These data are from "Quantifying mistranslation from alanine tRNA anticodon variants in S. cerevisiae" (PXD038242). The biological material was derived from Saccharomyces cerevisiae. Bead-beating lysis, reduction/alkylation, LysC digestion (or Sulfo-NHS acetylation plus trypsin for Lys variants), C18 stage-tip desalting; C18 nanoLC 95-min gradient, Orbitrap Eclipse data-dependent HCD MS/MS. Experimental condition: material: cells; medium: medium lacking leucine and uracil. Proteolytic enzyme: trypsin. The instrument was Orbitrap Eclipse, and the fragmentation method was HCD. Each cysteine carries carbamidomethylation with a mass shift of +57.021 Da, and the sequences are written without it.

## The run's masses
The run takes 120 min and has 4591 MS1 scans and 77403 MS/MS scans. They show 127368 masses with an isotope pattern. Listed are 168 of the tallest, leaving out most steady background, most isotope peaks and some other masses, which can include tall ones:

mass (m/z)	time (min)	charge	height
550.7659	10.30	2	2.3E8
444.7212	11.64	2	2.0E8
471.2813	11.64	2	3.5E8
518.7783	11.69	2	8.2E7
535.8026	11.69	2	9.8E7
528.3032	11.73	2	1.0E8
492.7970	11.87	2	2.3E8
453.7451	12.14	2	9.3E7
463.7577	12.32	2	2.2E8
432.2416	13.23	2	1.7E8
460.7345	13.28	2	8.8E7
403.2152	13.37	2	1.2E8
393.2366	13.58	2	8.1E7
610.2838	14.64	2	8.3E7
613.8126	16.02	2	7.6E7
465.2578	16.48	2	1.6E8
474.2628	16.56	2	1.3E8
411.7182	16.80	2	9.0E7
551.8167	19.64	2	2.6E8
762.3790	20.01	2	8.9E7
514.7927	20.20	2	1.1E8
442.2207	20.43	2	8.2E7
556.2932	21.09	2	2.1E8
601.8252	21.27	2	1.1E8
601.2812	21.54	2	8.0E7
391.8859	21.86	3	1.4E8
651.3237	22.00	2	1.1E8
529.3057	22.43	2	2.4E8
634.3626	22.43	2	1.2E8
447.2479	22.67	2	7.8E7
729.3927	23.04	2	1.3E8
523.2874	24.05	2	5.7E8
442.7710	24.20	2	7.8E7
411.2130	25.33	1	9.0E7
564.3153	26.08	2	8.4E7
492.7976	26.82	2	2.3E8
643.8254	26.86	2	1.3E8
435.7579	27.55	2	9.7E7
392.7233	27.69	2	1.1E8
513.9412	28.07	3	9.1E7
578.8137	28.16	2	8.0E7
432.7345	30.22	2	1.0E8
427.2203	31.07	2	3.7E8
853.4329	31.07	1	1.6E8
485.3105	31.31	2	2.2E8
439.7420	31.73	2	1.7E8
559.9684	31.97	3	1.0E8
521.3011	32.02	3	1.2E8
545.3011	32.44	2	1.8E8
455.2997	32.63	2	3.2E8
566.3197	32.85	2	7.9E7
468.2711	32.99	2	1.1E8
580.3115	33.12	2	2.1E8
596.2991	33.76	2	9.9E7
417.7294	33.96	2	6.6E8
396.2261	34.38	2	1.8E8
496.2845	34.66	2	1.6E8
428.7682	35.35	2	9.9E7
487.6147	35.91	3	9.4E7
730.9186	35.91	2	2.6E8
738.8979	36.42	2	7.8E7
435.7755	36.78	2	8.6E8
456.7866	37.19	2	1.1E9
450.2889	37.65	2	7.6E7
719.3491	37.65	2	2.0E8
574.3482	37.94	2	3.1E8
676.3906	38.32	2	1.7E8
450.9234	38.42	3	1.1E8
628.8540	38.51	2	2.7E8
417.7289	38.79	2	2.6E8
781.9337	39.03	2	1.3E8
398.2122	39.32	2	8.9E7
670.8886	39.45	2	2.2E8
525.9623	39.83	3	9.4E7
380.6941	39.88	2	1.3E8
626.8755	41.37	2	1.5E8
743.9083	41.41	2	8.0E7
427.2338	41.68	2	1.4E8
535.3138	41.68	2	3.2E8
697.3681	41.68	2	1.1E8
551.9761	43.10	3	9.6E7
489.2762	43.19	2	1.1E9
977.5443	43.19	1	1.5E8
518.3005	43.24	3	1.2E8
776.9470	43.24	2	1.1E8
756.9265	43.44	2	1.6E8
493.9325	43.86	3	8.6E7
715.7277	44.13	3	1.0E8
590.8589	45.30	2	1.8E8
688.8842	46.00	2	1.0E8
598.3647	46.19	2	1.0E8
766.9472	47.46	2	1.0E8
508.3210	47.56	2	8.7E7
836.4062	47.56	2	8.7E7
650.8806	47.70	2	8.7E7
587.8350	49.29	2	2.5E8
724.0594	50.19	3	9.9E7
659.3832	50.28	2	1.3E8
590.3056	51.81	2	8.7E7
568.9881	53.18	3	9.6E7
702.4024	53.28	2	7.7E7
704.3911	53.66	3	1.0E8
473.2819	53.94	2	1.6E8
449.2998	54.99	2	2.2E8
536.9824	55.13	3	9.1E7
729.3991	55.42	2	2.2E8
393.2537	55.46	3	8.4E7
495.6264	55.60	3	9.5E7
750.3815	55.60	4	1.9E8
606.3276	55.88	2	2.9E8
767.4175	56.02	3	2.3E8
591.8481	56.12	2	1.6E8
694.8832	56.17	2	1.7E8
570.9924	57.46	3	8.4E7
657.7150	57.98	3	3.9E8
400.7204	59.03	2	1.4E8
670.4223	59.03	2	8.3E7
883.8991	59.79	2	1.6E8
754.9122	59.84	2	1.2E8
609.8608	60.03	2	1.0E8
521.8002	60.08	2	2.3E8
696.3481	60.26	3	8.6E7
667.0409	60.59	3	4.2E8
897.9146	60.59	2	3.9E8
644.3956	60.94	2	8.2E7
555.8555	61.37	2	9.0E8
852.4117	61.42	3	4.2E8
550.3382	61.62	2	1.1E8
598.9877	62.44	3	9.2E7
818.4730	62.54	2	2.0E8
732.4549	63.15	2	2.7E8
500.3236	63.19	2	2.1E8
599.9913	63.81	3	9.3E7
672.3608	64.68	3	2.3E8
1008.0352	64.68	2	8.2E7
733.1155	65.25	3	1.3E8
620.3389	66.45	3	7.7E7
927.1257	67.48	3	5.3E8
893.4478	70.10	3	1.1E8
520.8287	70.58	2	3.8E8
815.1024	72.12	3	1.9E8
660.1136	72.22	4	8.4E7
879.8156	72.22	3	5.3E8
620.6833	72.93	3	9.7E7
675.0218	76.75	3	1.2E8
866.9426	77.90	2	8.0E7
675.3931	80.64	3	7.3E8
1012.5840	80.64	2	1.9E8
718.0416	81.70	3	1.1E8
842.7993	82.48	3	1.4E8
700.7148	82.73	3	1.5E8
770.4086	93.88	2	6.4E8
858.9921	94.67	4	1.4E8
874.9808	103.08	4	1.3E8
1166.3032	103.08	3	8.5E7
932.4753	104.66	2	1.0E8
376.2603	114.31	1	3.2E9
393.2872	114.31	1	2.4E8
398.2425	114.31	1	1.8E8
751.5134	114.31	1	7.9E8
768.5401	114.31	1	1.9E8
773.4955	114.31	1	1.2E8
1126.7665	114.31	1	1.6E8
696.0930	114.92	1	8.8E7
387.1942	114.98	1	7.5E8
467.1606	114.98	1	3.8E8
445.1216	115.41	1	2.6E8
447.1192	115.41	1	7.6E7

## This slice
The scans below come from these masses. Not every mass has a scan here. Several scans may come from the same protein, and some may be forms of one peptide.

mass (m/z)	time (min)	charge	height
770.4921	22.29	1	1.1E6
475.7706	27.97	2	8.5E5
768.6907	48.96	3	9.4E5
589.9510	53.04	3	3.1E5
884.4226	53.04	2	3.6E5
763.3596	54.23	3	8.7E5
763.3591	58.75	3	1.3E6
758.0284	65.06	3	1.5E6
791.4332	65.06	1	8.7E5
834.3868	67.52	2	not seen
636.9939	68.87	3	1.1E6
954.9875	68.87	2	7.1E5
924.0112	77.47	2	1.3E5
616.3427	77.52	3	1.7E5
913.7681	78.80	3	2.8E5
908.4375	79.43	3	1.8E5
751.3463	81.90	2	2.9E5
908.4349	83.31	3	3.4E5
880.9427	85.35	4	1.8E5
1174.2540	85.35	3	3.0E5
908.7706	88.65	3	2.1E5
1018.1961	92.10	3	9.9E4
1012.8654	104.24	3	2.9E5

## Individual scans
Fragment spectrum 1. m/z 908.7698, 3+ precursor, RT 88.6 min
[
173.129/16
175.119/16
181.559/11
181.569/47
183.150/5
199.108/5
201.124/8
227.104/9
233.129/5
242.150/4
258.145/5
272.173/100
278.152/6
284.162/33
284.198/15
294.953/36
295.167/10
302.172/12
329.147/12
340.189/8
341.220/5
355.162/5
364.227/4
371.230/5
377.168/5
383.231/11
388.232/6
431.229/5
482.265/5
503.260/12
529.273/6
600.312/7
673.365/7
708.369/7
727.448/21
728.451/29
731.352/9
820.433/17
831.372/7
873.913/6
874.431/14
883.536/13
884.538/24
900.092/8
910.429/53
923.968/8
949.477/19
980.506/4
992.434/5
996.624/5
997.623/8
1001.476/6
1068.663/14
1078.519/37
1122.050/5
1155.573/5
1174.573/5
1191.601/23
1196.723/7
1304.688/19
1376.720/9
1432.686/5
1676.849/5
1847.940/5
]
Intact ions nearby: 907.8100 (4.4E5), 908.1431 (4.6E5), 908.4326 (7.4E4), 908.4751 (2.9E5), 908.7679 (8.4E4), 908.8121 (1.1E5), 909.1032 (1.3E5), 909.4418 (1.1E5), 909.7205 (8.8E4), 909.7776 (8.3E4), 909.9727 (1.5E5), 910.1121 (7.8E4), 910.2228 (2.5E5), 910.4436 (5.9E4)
Peak assignments:
175.119: y1+
272.173: y2+
529.273: y5+
600.312: y6+
731.352: y7+
992.434: y9+
201.124: b2+
302.172: b3+
284.162: b3-H2O+
383.231: b4-H2O+
173.129: a2+
329.147: internal AAAD
340.189: internal PEL
355.162: internal AADP
Sequences that fit:
- SLTVPELTQQMFDAK[Acetyl]NM[Oxidation]MAAADPR at M+1 - moderate
- SLTVPELTQQM[Oxidation]FDAK[Acetyl]NMMAAADPR at M+1 - very low
Too few site-determining ions to place the modification firmly.
Protein: Tubulin beta chain (TUB2, P02557)

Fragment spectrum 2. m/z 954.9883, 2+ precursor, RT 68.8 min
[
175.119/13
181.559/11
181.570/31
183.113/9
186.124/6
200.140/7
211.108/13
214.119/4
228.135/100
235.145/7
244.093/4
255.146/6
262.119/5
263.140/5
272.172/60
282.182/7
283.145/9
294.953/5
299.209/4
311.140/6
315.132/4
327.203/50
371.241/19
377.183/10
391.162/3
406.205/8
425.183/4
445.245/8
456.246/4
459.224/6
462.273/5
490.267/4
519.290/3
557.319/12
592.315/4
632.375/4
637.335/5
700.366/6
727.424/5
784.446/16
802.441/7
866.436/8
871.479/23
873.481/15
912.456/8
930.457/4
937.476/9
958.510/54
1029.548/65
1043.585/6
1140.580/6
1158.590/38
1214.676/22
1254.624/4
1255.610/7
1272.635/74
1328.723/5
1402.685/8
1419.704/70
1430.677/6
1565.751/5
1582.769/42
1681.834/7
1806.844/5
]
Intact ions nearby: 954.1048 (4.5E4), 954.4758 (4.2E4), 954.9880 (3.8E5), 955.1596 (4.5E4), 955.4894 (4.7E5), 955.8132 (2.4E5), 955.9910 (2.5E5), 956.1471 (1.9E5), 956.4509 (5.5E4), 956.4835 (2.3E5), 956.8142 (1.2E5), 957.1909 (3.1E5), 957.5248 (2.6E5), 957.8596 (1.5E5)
Peak assignments:
175.119: y1+
272.172: y2+
371.241: y3+
557.319: y4+
727.424: y5+
784.446: y6+
871.479: y7+
958.510: y8+
1029.548: y9+
1158.590: y10+
1272.635: y11+
1419.704: y12+
1582.769: y13+
1681.834: y14+
228.135: b2+
327.203: b3+
490.267: b4+
637.335: b5+
255.146: y2-NH3+
1140.580: y10-H2O+
1254.624: y11-H2O+
1255.610: y11-NH3+
1402.685: y12-NH3+
1565.751: y13-NH3+
211.108: b2-NH3+
200.140: a2+
299.209: a3+
462.273: a4+
186.124: internal NV-CO
214.119: internal NV
235.145: internal VY-CO
244.093: internal NE
262.119: internal FN
263.140: internal VY
283.145: internal YF-CO
311.140: internal YF
315.132: internal NEA
377.183: internal NVY
391.162: internal FNE
425.183: internal YFN
Sequences that fit:
- LNVYFNEASSGK[Acetyl]WVPR - very high
Protein: Tubulin beta chain (TUB2, P02557)

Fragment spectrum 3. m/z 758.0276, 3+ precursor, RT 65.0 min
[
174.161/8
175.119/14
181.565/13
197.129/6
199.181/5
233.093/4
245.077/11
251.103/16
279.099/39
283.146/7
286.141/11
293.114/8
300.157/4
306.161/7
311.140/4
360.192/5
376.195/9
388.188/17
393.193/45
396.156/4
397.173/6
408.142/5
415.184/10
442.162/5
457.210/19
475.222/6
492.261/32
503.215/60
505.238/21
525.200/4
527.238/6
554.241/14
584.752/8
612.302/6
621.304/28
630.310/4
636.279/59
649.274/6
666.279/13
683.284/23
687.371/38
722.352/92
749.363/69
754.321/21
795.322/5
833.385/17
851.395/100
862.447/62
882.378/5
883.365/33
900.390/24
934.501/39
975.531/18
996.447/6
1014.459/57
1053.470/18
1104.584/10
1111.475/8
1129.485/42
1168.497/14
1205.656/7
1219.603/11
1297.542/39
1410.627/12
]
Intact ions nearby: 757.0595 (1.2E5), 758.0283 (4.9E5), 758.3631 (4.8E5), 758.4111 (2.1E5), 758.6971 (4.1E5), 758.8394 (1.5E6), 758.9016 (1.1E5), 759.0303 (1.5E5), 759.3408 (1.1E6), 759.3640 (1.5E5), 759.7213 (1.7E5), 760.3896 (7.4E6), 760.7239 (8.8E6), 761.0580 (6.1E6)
Peak assignments:
175.119: y1+
376.195: y3+
505.238: y4+
636.279: y5+
749.363: y6+
862.447: y7+
975.531: y8+
1104.584: y9+
1219.603: y10+
554.241: b4+
683.284: b5+
754.321: b6+
883.365: b7+
1053.470: b8+
527.238: b8++
1168.497: b9+
584.752: b9++
1297.542: b10+
649.274: b10++
1410.627: b11+
245.077: internal DE
286.141: internal K[Acetyl]D
300.157: internal K[Acetyl]E
397.173: internal EK[Acetyl]D-H2O
415.184: internal EK[Acetyl]D
Sequences that fit:
- HDMK[Acetyl]EAEK[Acetyl]DEILLMENSR - high
Protein: Ribonucleoside-diphosphate reductase small chain 2 (RNR4, P49723)

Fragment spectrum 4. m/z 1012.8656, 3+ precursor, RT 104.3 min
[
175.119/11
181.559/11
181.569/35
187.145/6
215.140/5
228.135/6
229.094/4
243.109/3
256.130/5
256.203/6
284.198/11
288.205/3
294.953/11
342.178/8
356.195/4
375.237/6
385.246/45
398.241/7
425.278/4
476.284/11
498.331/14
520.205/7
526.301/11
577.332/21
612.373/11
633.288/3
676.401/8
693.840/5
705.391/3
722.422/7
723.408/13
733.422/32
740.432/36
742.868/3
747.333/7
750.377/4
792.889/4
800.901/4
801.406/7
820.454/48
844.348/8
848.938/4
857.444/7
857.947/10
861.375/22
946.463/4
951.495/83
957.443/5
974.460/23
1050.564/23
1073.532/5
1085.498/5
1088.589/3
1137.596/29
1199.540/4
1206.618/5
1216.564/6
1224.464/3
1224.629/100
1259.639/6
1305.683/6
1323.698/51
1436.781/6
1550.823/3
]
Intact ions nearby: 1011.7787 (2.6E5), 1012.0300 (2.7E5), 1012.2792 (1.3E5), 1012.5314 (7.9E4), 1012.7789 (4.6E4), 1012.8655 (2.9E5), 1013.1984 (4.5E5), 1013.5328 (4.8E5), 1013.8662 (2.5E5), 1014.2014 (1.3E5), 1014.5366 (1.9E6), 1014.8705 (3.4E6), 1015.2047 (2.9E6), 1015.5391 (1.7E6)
Peak assignments:
175.119: y1+
288.205: y2+
375.237: y3+
476.284: y4+
577.332: y5+
676.401: y6+
733.422: y7+
820.454: y8+
951.495: y9+
1050.564: y10+
1137.596: y11+
1224.629: y12+
1323.698: y13+
1436.781: y14+
1550.823: y15+
215.140: b2+
385.246: b3+
498.331: b4+
612.373: b5+
740.432: b6+
1259.639: b11+
800.901: b14++
857.444: b15++
1206.618: y12-H2O+
1305.683: y13-H2O+
722.422: b6-H2O+
723.408: b6-NH3+
848.938: b15-NH3++
187.145: a2+
228.135: internal LN
229.094: internal NN
243.109: internal NQ
256.203: internal LK[Acetyl]-CO
284.198: internal LK[Acetyl]
342.178: internal LNN
356.195: internal LNQ
398.241: internal K[Acetyl]LN
520.205: internal PSYGD
526.301: internal K[Acetyl]LNQ
633.288: internal PSYGDL
801.406: b14++ isotope
857.947: b15++ isotope
Sequences that fit:
- TLK[Acetyl]LNQPSYGDLNNLVSSVMSGVTTSLR - very high
Protein: Tubulin beta chain (TUB2, P02557)

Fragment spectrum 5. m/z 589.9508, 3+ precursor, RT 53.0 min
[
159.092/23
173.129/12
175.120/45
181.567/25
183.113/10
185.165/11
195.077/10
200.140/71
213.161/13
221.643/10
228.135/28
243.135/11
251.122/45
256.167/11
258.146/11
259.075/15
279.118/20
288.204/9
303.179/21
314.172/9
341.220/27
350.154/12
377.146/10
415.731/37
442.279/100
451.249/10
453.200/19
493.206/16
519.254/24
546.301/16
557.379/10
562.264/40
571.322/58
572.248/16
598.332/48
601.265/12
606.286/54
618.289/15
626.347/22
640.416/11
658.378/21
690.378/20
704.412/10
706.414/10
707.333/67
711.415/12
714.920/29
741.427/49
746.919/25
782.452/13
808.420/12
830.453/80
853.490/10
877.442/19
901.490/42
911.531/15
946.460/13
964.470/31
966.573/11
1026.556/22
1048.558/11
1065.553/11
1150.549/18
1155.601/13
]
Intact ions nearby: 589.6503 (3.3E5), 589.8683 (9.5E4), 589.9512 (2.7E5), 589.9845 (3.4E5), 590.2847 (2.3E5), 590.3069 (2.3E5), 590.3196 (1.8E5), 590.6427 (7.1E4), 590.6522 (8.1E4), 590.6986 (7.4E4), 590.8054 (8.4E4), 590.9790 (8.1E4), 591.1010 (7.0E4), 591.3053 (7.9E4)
Peak assignments:
175.120: y1+
303.179: y2+
519.254: y4+
606.286: y5+
707.333: y6+
877.442: y7+
964.470: y8+
1150.549: y9+
618.289: b6+
251.122: y4-H2O++
946.460: y8-H2O+
601.265: b6-NH3+
377.146: internal FDN
159.092: Imm-W
Sequences that fit:
- AAFDNVWSK[Acetyl]TSSEQR - very high
Protein: Aldehyde dehydrogenase [NAD(P)+] 1 (ALD2, P47771) (or a close relative)

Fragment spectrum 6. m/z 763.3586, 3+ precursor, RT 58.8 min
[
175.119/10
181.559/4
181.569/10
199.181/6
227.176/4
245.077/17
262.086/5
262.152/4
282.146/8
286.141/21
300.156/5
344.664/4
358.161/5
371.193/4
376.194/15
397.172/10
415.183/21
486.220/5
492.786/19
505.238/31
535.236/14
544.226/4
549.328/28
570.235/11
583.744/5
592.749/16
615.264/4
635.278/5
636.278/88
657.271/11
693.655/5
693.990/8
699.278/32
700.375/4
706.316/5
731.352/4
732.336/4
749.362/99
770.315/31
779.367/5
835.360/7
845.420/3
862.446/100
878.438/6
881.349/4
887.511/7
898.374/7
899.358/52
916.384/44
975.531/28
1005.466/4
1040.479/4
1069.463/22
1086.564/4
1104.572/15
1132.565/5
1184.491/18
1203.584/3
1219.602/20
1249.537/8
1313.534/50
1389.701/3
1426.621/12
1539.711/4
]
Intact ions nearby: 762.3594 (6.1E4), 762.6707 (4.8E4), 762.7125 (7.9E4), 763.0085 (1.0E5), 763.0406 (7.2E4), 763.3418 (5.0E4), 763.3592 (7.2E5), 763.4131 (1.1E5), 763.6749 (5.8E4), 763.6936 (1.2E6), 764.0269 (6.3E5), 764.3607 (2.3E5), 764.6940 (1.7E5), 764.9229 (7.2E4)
Against scan 3, this peptide measures about 15.99 Da heavier. Recurring here: scan 3's y3+, y4+, y5+, y6+, y7+, y8+, y9+ and y10+. Shifted by that mass: that scan's b4+ to 570.235, b5+ to 699.278, b6+ to 770.315, b7+ to 899.358, b8+ to 1069.463.
Peak assignments:
175.119: y1+
262.152: y2+
376.194: y3+
505.238: y4+
636.278: y5+
749.362: y6+
862.446: y7+
975.531: y8+
1104.572: y9+
1219.602: y10+
1389.701: y11+
570.235: b4+
699.278: b5+
770.315: b6+
899.358: b7+
1069.463: b8+
535.236: b8++
1184.491: b9+
592.749: b9++
1313.534: b10+
657.271: b10++
1426.621: b11+
1539.711: b12+
731.352: y6-H2O+
732.336: y6-NH3+
845.420: y7-NH3+
1086.564: y9-H2O+
635.278: b5-CH4SO+
706.316: b6-CH4SO+
835.360: b7-CH4SO+
881.349: b7-H2O+
1005.466: b8-CH4SO+
583.744: b9-H2O++
1249.537: b10-CH4SO+
199.181: internal IL-CO
227.176: internal IL
245.077: internal DE
282.146: internal K[Acetyl]E-H2O
286.141: internal K[Acetyl]D
300.156: internal K[Acetyl]E
358.161: internal DEI
371.193: internal K[Acetyl]EA
397.172: internal EK[Acetyl]D-H2O
415.183: internal EK[Acetyl]D
486.220: internal AEK[Acetyl]D
544.226: internal EK[Acetyl]DE
Sequences that fit:
- HDM[Oxidation]K[Acetyl]EAEK[Acetyl]DEILLMENSR - high
Protein: Ribonucleoside-diphosphate reductase small chain 2 (RNR4, P49723)

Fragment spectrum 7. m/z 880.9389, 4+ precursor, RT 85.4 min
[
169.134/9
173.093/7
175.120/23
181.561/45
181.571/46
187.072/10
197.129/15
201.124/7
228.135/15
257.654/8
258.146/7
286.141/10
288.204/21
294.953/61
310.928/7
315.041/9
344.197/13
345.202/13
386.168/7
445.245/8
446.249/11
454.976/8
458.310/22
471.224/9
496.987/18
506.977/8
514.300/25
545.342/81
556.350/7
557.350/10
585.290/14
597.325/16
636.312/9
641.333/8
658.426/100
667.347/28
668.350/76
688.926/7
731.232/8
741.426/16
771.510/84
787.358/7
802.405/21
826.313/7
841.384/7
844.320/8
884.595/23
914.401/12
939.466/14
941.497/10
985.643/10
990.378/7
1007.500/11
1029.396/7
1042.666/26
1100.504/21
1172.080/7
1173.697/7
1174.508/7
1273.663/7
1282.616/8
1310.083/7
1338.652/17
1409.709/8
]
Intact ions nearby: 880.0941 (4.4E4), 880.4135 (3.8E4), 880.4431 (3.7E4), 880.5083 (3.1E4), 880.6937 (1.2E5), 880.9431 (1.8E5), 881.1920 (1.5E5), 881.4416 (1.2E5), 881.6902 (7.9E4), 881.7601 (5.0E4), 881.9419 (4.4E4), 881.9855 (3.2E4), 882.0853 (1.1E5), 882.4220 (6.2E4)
Peak assignments:
175.120: y1+
288.204: y2+
458.310: y3+
545.342: y4+
658.426: y5+
771.510: y6+
884.595: y7+
985.643: y8+
1042.666: y9+
1173.697: y10+
990.378: b9+
731.232: b7-H2O+
844.320: b8-H2O+
1029.396: b10-H2O+
173.093: a2+
228.135: internal LGG
258.146: internal SLG
Sequences that fit:
- EAEGCDSLQGFQITHSLGGGTGSGMGTLLISK[Acetyl]IR at M+1 - high
Protein: Tubulin beta chain (TUB2, P02557)

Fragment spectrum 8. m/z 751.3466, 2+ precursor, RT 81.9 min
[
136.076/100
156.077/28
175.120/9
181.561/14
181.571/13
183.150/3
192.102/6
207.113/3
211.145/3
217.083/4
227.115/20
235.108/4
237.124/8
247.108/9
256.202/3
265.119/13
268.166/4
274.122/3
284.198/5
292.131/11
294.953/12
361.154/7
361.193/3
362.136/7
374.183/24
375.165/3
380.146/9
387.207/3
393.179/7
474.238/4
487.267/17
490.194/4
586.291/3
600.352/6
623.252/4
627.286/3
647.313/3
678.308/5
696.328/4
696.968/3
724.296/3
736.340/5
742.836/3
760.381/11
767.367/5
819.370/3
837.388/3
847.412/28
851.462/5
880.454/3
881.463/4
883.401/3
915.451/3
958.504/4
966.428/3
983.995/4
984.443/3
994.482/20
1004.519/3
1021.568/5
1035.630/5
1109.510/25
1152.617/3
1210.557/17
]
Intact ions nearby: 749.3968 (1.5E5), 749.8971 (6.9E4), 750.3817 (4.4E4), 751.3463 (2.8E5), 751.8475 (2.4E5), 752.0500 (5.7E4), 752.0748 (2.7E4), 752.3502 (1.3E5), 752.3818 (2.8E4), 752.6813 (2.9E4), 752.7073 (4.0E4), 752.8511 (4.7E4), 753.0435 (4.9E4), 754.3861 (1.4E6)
Peak assignments:
156.077: y1+
227.115: y2+
374.183: y3+
487.267: y4+
600.352: y5+
760.381: y6+
847.412: y7+
994.482: y8+
1109.510: y9+
1210.557: y10+
292.131: b3+
393.179: b4+
678.308: y11-H2O++
274.122: b3-H2O+
375.165: b4-H2O+
490.194: b5-H2O+
724.296: b7-H2O+
742.836: p-NH3++
207.113: internal AY-CO
217.083: internal TD
235.108: internal AY
237.124: internal YT-CO
247.108: internal YT-H2O
265.119: internal YT
361.154: internal SCL
362.136: internal YTD-H2O
380.146: internal YTD
387.207: internal CLL
474.238: internal SCLL
136.076: Imm-Y
Sequences that fit:
- GAYTDFSCLLFAH - very high
Protein: Ribonucleoside-diphosphate reductase small chain 2 (RNR4, P49723)

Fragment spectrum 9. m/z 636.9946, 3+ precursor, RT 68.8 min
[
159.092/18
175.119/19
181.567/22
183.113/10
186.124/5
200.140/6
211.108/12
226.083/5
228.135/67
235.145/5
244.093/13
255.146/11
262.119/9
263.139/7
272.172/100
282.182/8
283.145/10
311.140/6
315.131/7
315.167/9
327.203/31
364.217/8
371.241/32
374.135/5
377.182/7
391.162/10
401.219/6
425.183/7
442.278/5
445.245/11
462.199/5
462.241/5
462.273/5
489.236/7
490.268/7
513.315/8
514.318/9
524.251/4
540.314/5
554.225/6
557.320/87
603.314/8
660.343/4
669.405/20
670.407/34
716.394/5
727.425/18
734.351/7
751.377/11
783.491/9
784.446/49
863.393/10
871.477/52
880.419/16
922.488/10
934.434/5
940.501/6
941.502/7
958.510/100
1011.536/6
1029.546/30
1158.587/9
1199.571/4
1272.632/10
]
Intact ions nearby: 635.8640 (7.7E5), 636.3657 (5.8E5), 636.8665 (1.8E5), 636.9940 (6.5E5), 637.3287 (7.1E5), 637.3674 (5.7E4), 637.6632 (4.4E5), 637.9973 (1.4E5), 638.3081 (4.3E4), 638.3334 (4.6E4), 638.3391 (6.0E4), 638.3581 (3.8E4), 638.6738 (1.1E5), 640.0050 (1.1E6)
Same neutral mass as scan 2, in a different charge state and at about the same time. The peaks in common include scan 2's y4+, y5+, y6+, y7+, y8+, y9+, y10+ and y11+.
Peak assignments:
175.119: y1+
272.172: y2+
371.241: y3+
186.124: y3++
557.320: y4+
727.425: y5+
364.217: y5++
784.446: y6+
871.477: y7+
958.510: y8+
1029.546: y9+
1158.587: y10+
1272.632: y11+
228.135: b2+
327.203: b3+
490.268: b4+
751.377: b6+
880.419: b7+
255.146: y2-NH3+
940.501: y8-H2O+
1011.536: y9-H2O+
211.108: b2-NH3+
734.351: b6-NH3+
863.393: b7-NH3+
934.434: b8-NH3+
200.140: a2+
462.273: a4+
226.083: internal NE-H2O
235.145: internal VY-CO
244.093: internal NE
262.119: internal FN
263.139: internal VY
283.145: internal YF-CO
311.140: internal YF
315.131: internal NEA
315.167: internal SGK[Acetyl]
377.182: internal NVY
391.162: internal FNE
425.183: internal YFN
462.199: internal FNEA
524.251: internal NVYF
554.225: internal YFNE
159.092: Imm-W
941.502: y8-H2O+ isotope
Sequences that fit:
- LNVYFNEASSGK[Acetyl]WVPR - very high
Protein: Tubulin beta chain (TUB2, P02557)

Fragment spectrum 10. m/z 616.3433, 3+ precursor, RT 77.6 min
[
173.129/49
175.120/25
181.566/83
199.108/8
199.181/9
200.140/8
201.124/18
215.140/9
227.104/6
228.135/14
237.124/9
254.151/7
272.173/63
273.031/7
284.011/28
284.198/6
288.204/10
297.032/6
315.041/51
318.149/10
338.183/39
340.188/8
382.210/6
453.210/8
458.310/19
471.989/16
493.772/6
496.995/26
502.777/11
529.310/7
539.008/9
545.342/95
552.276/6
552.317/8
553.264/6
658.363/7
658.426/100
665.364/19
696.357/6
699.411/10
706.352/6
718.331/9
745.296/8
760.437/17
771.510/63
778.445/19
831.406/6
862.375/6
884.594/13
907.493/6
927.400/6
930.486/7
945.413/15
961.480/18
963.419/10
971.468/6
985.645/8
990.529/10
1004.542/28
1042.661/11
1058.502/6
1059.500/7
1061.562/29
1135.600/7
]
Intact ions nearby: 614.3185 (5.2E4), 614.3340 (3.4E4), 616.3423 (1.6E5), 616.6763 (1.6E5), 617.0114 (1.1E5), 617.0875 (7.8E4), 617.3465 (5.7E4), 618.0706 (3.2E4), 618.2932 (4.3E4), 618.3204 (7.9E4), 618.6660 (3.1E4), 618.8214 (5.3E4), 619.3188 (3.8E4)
Peak assignments:
175.120: y1+
288.204: y2+
458.310: y3+
545.342: y4+
658.426: y5+
771.510: y6+
884.594: y7+
985.645: y8+
1042.661: y9+
201.124: b2+
862.375: b11+
963.419: b12+
945.413: b12-H2O+
1058.502: b13-H2O+
173.129: a2+
228.135: internal LGG
1059.500: b13-H2O+ isotope
Sequences that fit:
- SLGGGTGSGMGTLLISK[Acetyl]IR - very high
Protein: Tubulin beta chain (TUB2, P02557)

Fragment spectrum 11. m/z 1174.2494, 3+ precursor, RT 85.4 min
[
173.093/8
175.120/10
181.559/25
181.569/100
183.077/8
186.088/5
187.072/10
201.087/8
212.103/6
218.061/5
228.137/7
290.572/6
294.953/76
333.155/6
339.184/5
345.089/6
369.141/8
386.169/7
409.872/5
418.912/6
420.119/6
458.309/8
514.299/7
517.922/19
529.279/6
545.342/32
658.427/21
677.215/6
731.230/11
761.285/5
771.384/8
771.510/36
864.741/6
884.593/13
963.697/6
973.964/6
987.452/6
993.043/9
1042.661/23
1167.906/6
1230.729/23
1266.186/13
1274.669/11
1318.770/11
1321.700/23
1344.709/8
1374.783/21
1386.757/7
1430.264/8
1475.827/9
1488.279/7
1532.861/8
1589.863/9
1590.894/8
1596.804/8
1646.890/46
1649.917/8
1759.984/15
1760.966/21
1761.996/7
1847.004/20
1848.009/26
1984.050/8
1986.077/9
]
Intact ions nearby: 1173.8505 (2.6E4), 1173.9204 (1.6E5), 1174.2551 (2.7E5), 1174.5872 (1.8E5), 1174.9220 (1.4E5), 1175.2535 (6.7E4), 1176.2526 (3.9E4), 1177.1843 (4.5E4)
Relative to scan 10, this peptide measures about 1673.72 Da heavier. The peaks in common include scan 10's y1+, y3+, y4+, y5+, y6+, y7+ and y9+.
Peak assignments:
175.120: y1+
458.309: y3+
545.342: y4+
658.427: y5+
771.510: y6+
884.593: y7+
1042.661: y9+
1230.729: y11+
1374.783: y13+
1475.827: y14+
1532.861: y15+
1589.863: y16+
1646.890: y17+
1759.984: y18+
1847.004: y19+
1984.050: y20+
1266.186: y25++
1386.757: y27++
1430.264: y28++
201.087: b2+
1321.700: y26-NH3++
183.077: b2-H2O+
369.141: b4-H2O+
731.230: b7-H2O+
173.093: a2+
186.088: internal QG
187.072: internal EG
218.061: internal GC
333.155: internal QGF
420.119: internal GCDS
1848.009: y19+ isotope
Sequences that fit:
- EAEGCDSLQGFQ[Deamidated]ITHSLGGGTGSGMGTLLISK[Acetyl]IR - low
- EAEGCDSLQGFQITHSLGGGTGSGMGTLLISK[Acetyl]IR at M+1 - very low
- EAEGCDSLQ[Deamidated]GFQITHSLGGGTGSGMGTLLISK[Acetyl]IR - very low
A deamidated peptide is hard to tell from a heavier isotope of the unmodified one.
Protein: Tubulin beta chain (TUB2, P02557)

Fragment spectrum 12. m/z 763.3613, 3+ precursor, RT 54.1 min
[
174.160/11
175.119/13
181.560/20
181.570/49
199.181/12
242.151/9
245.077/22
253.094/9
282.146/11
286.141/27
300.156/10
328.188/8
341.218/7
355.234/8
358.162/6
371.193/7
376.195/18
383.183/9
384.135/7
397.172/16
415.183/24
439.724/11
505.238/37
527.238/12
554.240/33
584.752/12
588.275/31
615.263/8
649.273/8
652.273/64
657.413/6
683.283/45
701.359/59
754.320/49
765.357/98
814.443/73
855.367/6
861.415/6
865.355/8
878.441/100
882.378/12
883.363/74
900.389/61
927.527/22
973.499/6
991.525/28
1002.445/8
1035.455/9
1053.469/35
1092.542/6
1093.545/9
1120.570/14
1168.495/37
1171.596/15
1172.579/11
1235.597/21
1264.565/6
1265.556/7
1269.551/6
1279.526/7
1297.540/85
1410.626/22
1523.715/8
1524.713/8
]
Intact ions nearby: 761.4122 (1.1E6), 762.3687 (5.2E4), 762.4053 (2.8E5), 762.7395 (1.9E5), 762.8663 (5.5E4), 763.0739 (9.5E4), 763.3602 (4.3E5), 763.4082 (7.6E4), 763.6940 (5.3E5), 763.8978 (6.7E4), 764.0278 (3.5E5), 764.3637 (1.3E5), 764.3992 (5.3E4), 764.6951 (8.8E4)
The same precursor as scan 6, but 5 min earlier. A modification may sit on another residue here, which would move the fragments between the two sites. Shared peaks include that scan's y1+, y3+ and y4+.
Peak assignments:
175.119: y1+
376.195: y3+
505.238: y4+
652.273: y5+
765.357: y6+
383.183: y6++
878.441: y7+
439.724: y7++
991.525: y8+
1120.570: y9+
1235.597: y10+
253.094: b2+
384.135: b3+
554.240: b4+
683.283: b5+
754.320: b6+
883.363: b7+
1053.469: b8+
527.238: b8++
1168.495: b9+
584.752: b9++
1297.540: b10+
649.273: b10++
1410.626: b11+
1523.715: b12+
588.275: y5-CH4SO+
701.359: y6-CH4SO+
814.443: y7-CH4SO+
861.415: y7-NH3+
927.527: y8-CH4SO+
1171.596: y10-CH4SO+
865.355: b7-H2O+
1035.455: b8-H2O+
1279.526: b10-H2O+
855.367: a7+
1269.551: a10+
245.077: internal DE
282.146: internal K[Acetyl]E-H2O
286.141: internal K[Acetyl]D
300.156: internal K[Acetyl]E
358.162: internal DEI
371.193: internal K[Acetyl]EA
397.172: internal EK[Acetyl]D-H2O
415.183: internal EK[Acetyl]D
1524.713: b12+ isotope
Sequences that fit:
- HDMK[Acetyl]EAEK[Acetyl]DEILLM[Oxidation]ENSR - high
Protein: Ribonucleoside-diphosphate reductase small chain 2 (RNR4, P49723)

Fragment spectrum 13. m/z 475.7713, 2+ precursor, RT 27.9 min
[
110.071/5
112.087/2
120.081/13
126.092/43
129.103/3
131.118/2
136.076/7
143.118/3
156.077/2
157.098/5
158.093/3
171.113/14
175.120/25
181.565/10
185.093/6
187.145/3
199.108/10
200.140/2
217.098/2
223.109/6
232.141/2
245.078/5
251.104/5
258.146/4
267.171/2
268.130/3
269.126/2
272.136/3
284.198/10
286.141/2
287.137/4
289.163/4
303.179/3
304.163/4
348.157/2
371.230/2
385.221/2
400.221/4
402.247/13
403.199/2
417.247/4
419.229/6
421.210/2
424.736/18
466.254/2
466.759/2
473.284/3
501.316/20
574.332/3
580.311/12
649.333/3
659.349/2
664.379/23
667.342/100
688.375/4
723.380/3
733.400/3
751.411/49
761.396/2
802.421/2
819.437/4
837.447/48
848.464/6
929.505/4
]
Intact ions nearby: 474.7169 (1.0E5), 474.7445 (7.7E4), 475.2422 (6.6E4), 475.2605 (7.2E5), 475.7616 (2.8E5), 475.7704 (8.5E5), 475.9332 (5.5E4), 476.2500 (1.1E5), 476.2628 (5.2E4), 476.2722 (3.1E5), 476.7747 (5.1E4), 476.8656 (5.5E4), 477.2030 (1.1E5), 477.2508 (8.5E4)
Peak assignments:
175.120: y1+
304.163: y2+
417.247: y3+
580.311: y4+
667.342: y5+
837.447: y6+
419.229: y6++
284.198: b2+
371.230: b3+
158.093: y1-NH3+
287.137: y2-NH3+
400.221: y3-NH3+
649.333: y5-H2O+
819.437: y6-H2O+
267.171: b2-NH3+
223.109: internal SY-CO
251.104: internal SY
258.146: internal K[Acetyl]S
403.199: internal K[Acetyl]SY-H2O
421.210: internal K[Acetyl]SY
112.087: Imm-R-NH3
126.092: Imm-K(ac)-NH3
136.076: Imm-Y
143.118: Imm-K(ac)
Sequences that fit:
- IK[Acetyl]SYIER - very high
Protein: Aldehyde dehydrogenase [NAD(P)+] 1 (ALD2, P47771) (or a close relative)
Probably mixed in: TPSYVLNR/2 at m/z 475.26, with b2+ 199.108, b3+ 286.141, y2+ 289.163, y3+ 402.247, y4+ 501.316, y5+ 664.379, y6+ 751.411, y7+ 848.464

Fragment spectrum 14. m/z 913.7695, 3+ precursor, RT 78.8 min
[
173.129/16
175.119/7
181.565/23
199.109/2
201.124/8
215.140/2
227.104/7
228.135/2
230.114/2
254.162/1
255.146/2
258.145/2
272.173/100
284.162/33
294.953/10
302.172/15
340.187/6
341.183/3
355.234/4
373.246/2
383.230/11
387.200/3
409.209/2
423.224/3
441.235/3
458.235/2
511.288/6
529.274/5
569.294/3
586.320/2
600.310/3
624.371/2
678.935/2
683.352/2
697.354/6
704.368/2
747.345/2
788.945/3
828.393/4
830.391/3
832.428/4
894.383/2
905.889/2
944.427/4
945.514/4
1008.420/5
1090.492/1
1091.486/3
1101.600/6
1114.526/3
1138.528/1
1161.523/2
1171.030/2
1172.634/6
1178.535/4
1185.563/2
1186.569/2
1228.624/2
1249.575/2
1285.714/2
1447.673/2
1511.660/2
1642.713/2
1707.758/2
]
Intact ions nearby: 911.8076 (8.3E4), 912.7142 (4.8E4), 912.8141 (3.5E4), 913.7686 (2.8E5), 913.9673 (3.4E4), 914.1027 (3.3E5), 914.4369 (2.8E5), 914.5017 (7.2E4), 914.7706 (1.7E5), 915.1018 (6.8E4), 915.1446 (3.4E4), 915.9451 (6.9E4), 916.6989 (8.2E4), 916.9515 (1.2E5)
Peak assignments:
175.119: y1+
272.173: y2+
387.200: y3+
458.235: y4+
529.274: y5+
600.310: y6+
747.345: y7+
894.383: y8+
1008.420: y9+
1178.535: y10+
1249.575: y11+
1511.660: y13+
1642.713: y14+
201.124: b2+
302.172: b3+
1228.624: b11+
254.162: y2-H2O+
255.146: y2-NH3+
683.352: y7-CH4SO+
944.427: y9-CH4SO+
1114.526: y10-CH4SO+
1185.563: y11-CH4SO+
1447.673: y13-CH4SO+
284.162: b3-H2O+
383.230: b4-H2O+
173.129: a2+
199.109: internal PE-CO
215.140: internal LT
227.104: internal PE
230.114: internal TQ
340.187: internal PEL
441.235: internal PELT
569.294: internal PELTQ
697.354: internal PELTQQ
1186.569: y11-CH4SO+ isotope
Sequences that fit:
- SLTVPELTQQMFDAK[Acetyl]NM[Oxidation]M[Oxidation]AAADPR - very high
Protein: Tubulin beta chain (TUB2, P02557)

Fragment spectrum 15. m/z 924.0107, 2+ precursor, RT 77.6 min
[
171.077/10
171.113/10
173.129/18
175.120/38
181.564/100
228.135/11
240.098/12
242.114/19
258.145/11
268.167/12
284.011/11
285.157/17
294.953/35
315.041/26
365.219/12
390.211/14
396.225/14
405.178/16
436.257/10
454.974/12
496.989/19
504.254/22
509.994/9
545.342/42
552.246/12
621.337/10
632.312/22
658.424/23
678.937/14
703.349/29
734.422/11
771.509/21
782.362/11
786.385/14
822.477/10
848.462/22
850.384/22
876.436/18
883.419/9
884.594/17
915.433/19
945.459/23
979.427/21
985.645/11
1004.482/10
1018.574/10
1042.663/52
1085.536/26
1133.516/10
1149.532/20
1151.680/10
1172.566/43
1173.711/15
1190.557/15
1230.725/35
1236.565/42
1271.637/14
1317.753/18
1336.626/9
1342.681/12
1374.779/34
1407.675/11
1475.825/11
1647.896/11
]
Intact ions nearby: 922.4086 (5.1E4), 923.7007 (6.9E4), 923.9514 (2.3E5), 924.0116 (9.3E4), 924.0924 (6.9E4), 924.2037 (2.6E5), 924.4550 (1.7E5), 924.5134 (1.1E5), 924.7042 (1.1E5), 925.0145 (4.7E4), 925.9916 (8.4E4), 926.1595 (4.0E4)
The same neutral mass as scan 10, in a different charge state and at about the same time. Recurring here: scan 10's y1+, y4+, y5+, y6+, y7+, y8+ and y9+.
Peak assignments:
175.120: y1+
545.342: y4+
658.424: y5+
771.509: y6+
884.594: y7+
985.645: y8+
1042.663: y9+
1173.711: y10+
1230.725: y11+
1317.753: y12+
1374.779: y13+
1475.825: y14+
258.145: b3+
173.129: a2+
228.135: internal LGG
285.157: internal LGGG
Sequences that fit:
- SLGGGTGSGMGTLLISK[Acetyl]IR - very high
Protein: Tubulin beta chain (TUB2, P02557)

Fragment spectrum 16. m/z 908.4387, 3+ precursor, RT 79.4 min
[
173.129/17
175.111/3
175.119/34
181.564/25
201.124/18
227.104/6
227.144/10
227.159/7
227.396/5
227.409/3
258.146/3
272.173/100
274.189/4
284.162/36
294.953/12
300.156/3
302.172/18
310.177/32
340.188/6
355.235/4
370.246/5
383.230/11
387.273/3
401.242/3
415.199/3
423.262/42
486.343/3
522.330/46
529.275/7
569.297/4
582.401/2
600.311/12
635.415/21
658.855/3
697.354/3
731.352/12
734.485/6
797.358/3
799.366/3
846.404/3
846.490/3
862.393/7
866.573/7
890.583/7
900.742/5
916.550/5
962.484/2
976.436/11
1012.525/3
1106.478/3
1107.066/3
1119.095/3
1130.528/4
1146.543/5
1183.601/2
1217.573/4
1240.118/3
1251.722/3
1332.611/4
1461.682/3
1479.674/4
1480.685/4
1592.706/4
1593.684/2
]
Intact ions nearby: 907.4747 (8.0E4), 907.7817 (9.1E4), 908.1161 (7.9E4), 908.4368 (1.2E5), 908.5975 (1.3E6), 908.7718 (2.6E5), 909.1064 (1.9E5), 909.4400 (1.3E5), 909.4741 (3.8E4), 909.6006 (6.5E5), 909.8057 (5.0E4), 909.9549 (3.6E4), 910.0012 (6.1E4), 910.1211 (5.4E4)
Against scan 14, the neutral mass is about 15.99 Da lighter. Shared peaks include that scan's b2+, b3+, y1+, y2+, y5+ and y6+. Shifted by that mass: that scan's y7+ to 731.352.
Peak assignments:
175.119: y1+
272.173: y2+
529.275: y5+
600.311: y6+
731.352: y7+
862.393: y8+
976.436: y9+
1146.543: y10+
1217.573: y11+
1332.611: y12+
1479.674: y13+
201.124: b2+
302.172: b3+
401.242: b4+
284.162: b3-H2O+
383.230: b4-H2O+
173.129: a2+
227.104: internal PE
340.188: internal PEL
569.297: internal PELTQ
697.354: internal PELTQQ
1480.685: y13+ isotope
Sequences that fit:
- SLTVPELTQQM[Oxidation]FDAK[Acetyl]NMMAAADPR - very high
Protein: Tubulin beta chain (TUB2, P02557)

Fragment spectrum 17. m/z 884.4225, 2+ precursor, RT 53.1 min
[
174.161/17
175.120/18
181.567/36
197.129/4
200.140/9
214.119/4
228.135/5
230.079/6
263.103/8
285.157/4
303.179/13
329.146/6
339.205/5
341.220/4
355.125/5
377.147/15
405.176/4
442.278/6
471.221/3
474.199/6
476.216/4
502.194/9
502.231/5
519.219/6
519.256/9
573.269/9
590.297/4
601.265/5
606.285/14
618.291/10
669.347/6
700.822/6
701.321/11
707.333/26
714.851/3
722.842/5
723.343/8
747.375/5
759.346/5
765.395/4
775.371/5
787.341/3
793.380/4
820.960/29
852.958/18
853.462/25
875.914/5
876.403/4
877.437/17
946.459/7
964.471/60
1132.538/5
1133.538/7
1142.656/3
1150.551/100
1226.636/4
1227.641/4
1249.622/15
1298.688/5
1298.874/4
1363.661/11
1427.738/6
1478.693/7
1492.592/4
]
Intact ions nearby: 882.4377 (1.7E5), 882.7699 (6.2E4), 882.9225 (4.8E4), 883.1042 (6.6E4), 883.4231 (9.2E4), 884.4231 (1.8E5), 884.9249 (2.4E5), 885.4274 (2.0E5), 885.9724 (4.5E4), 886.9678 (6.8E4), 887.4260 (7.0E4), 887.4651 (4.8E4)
Same neutral mass as scan 5, in a different charge state and at about the same time. The peaks in common include scan 5's y1+, y2+, y4+, y5+, y6+, y7+, y8+ and y9+.
Peak assignments:
175.120: y1+
303.179: y2+
519.256: y4+
606.285: y5+
707.333: y6+
877.437: y7+
964.471: y8+
1150.551: y9+
1249.622: y10+
1363.661: y11+
1478.693: y12+
405.176: b4+
519.219: b5+
618.291: b6+
502.231: y4-NH3+
946.459: y8-H2O+
1132.538: y9-H2O+
502.194: b5-NH3+
601.265: b6-NH3+
787.341: b7-NH3+
573.269: b10-NH3++
590.297: a6+
875.914: p-NH3++
214.119: internal NV
230.079: internal DN
263.103: internal FD
329.146: internal DNV
377.147: internal FDN
476.216: internal FDNV
1133.538: y9-H2O+ isotope
Sequences that fit:
- AAFDNVWSK[Acetyl]TSSEQR - very high
Protein: Aldehyde dehydrogenase [NAD(P)+] 1 (ALD2, P47771) (or a close relative)

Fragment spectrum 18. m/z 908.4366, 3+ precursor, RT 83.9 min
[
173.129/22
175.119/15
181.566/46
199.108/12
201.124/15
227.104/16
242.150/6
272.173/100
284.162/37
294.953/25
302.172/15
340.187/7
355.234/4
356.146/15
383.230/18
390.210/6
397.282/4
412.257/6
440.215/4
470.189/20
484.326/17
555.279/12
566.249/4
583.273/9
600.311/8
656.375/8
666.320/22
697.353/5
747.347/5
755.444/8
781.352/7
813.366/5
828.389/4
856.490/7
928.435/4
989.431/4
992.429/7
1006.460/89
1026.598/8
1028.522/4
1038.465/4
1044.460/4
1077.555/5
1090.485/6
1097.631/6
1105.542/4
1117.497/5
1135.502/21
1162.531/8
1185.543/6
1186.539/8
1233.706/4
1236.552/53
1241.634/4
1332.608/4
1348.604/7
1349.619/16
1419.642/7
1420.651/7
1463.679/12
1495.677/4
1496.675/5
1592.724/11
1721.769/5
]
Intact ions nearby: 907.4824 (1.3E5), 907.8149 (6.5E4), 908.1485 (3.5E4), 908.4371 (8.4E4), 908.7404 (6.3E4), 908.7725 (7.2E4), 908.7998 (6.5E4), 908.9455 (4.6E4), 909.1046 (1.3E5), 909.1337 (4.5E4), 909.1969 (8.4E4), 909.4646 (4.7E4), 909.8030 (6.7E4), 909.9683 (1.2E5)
The same precursor as scan 16, but 5 min later. A modification may sit on another residue here, which would move the fragments between the two sites. Recurring here: scan 16's b2+, b3+, y1+, y2+ and y6+.
Peak assignments:
175.119: y1+
272.173: y2+
600.311: y6+
747.347: y7+
992.429: y9+
1162.531: y10+
1348.604: y12+
1495.677: y13+
201.124: b2+
302.172: b3+
928.435: y9-CH4SO+
284.162: b3-H2O+
383.230: b4-H2O+
173.129: a2+
340.187: internal PEL
697.353: internal PELTQQ
1496.675: y13+ isotope
Sequences that fit:
- SLTVPELTQQMFDAK[Acetyl]NMM[Oxidation]AAADPR - high
Protein: Tubulin beta chain (TUB2, P02557)

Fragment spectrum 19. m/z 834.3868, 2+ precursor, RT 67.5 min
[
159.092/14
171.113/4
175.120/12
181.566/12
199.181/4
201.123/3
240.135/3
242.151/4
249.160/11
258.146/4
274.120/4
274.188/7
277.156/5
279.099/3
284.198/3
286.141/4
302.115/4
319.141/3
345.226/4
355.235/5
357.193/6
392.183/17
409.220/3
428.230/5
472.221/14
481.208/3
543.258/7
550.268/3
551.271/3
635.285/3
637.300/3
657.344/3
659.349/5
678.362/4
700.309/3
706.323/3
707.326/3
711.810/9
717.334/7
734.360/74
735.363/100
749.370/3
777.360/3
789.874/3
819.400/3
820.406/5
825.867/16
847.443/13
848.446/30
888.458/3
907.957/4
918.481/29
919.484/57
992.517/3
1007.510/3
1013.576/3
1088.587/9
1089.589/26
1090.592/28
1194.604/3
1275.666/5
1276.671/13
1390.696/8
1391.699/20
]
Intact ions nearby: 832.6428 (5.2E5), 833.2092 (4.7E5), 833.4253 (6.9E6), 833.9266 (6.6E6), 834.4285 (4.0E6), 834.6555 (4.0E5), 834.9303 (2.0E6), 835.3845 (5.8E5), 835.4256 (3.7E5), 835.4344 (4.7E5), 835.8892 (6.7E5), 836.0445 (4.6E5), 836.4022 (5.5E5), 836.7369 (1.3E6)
Peak assignments: no assignments
Sequences that fit: unknown

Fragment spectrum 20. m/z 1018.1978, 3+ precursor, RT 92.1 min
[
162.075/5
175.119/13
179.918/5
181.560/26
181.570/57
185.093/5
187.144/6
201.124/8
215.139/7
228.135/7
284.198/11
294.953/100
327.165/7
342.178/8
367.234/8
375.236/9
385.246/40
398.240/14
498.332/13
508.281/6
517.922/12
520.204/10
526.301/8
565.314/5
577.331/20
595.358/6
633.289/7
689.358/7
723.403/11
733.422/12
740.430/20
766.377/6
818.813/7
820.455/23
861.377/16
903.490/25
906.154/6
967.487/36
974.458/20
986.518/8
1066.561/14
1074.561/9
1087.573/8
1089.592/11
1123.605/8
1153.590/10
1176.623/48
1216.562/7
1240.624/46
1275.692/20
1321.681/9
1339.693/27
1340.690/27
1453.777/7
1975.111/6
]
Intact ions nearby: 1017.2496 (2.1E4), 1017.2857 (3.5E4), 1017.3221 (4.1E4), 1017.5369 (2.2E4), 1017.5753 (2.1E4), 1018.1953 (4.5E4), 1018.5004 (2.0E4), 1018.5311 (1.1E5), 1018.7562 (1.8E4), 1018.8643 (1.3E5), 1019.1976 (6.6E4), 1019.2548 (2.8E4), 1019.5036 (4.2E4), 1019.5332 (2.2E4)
Against scan 4, the neutral mass is about 16.00 Da heavier. Shared peaks include that scan's b3+, b4+, b6+, y1+, y3+, y5+, y7+ and y8+. Moved by the same mass: that scan's y9+ to 967.487, y10+ to 1066.561, y11+ to 1153.590, y12+ to 1240.624, y13+ to 1339.693.
Peak assignments:
175.119: y1+
375.236: y3+
577.331: y5+
733.422: y7+
820.455: y8+
967.487: y9+
1066.561: y10+
1153.590: y11+
1240.624: y12+
1339.693: y13+
215.139: b2+
385.246: b3+
498.332: b4+
740.430: b6+
1087.573: b9+
903.490: y9-CH4SO+
1089.592: y11-CH4SO+
1176.623: y12-CH4SO+
1275.692: y13-CH4SO+
1321.681: y13-H2O+
367.234: b3-H2O+
723.403: b6-NH3+
187.144: a2+
342.178: internal LNN
398.240: internal K[Acetyl]LN
520.204: internal PSYGD
526.301: internal K[Acetyl]LNQ
633.289: internal PSYGDL
1340.690: y13+ isotope
Sequences that fit:
- TLK[Acetyl]LNQPSYGDLNNLVSSVM[Oxidation]SGVTTSLR - very high
Protein: Tubulin beta chain (TUB2, P02557)

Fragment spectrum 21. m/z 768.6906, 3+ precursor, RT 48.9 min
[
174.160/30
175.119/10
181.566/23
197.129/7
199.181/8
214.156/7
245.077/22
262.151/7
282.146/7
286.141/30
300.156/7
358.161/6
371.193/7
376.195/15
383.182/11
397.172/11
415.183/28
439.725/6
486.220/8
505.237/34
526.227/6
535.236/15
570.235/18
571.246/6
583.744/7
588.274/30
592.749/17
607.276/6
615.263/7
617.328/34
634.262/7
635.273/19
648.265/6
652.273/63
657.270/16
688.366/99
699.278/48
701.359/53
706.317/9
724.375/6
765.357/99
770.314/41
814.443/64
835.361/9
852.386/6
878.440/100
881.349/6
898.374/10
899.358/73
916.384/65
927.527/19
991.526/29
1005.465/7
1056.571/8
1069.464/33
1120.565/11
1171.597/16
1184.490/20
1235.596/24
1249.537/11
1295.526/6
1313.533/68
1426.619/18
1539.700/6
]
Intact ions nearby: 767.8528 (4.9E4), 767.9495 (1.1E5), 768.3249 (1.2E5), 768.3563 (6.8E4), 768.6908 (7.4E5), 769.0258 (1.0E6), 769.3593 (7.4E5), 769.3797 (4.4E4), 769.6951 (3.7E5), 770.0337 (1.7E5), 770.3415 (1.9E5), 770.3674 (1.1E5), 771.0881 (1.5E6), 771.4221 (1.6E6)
Against scan 12, this peptide measures about 15.99 Da heavier. Shared peaks include scan 12's y5+, y6+, y6++, y7+, y7++, y8+, y9+ and y10+. Moved by the same mass, divided by the ion's charge: scan 12's b8+ to 1069.464, b8++ to 535.236, b9+ to 1184.490, b9++ to 592.749, b10+ to 1313.533.
Peak assignments:
175.119: y1+
262.151: y2+
376.195: y3+
505.237: y4+
652.273: y5+
765.357: y6+
383.182: y6++
878.440: y7+
439.725: y7++
991.526: y8+
1120.565: y9+
1235.596: y10+
1069.464: b8+
535.236: b8++
1184.490: b9+
592.749: b9++
1313.533: b10+
657.270: b10++
1426.619: b11+
1539.700: b12+
588.274: y5-CH4SO+
634.262: y5-H2O+
701.359: y6-CH4SO+
814.443: y7-CH4SO+
927.527: y8-CH4SO+
1056.571: y9-CH4SO+
1171.597: y10-CH4SO+
526.227: b8-H2O++
583.744: b9-H2O++
1295.526: b10-H2O+
648.265: b10-H2O++
245.077: internal DE
358.161: internal EK[Succinyl]
Sequences that fit:
- HDMKEAEK[Succinyl]DEILLM[Oxidation]ENSR - moderate
- HDMK[Succinyl]EAEKDEILLM[Oxidation]ENSR - very low
Too few site-determining ions to place the modification firmly.
Protein: Ribonucleoside-diphosphate reductase small chain 2 (RNR4, P49723)

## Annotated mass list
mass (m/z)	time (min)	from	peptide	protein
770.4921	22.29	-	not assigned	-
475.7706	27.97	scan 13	IK[Acetyl]SYIER	ALD2 (or a close relative)
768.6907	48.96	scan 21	HDMKEAEK[Succinyl]DEILLM[Oxidation]ENSR (site uncertain)	RNR4
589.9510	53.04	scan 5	AAFDNVWSK[Acetyl]TSSEQR	ALD2 (or a close relative)
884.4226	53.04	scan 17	AAFDNVWSK[Acetyl]TSSEQR	ALD2 (or a close relative)
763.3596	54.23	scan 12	HDMK[Acetyl]EAEK[Acetyl]DEILLM[Oxidation]ENSR	RNR4
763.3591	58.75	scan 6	HDM[Oxidation]K[Acetyl]EAEK[Acetyl]DEILLMENSR	RNR4
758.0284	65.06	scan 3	HDMK[Acetyl]EAEK[Acetyl]DEILLMENSR	RNR4
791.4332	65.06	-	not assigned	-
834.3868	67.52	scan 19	not assigned	-
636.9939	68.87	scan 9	LNVYFNEASSGK[Acetyl]WVPR	TUB2
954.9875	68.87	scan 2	LNVYFNEASSGK[Acetyl]WVPR	TUB2
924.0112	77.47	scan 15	SLGGGTGSGMGTLLISK[Acetyl]IR	TUB2
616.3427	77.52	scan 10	SLGGGTGSGMGTLLISK[Acetyl]IR	TUB2
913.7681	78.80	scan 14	SLTVPELTQQMFDAK[Acetyl]NM[Oxidation]M[Oxidation]AAADPR	TUB2
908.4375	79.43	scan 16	SLTVPELTQQM[Oxidation]FDAK[Acetyl]NMMAAADPR	TUB2
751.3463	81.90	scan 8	GAYTDFSCLLFAH	RNR4
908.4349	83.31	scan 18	SLTVPELTQQMFDAK[Acetyl]NMM[Oxidation]AAADPR	TUB2
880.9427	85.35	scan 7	EAEGCDSLQGFQITHSLGGGTGSGMGTLLISK[Acetyl]IR at M+1	TUB2
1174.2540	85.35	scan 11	EAEGCDSLQGFQ[Deamidated]ITHSLGGGTGSGMGTLLISK[Acetyl]IR (uncertain)	TUB2
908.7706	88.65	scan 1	SLTVPELTQQMFDAK[Acetyl]NM[Oxidation]MAAADPR at M+1 (site uncertain)	TUB2
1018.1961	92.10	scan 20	TLK[Acetyl]LNQPSYGDLNNLVSSVM[Oxidation]SGVTTSLR	TUB2
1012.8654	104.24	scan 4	TLK[Acetyl]LNQPSYGDLNNLVSSVMSGVTTSLR	TUB2

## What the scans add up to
- Scans 1, 2, 4, 7, 9, 10, 11, 14, 15, 16, 18 and 20: 5 peptides of Tubulin beta chain (TUB2, P02557). These scans cover residues 47-62, 123-156, 214-241 and 283-306 of its 457 residues.
- Scans 3, 6, 8, 12 and 21: 2 peptides of Ribonucleoside-diphosphate reductase small chain 2 (RNR4, P49723). These scans cover residues 16-33 and 221-233 of its 345 residues.
- Scans 5, 13 and 17: 2 peptides of Aldehyde dehydrogenase [NAD(P)+] 1 (ALD2, P47771). These scans cover residues 69-83 and 357-363 of its 506 residues. Each could also come from a close relative.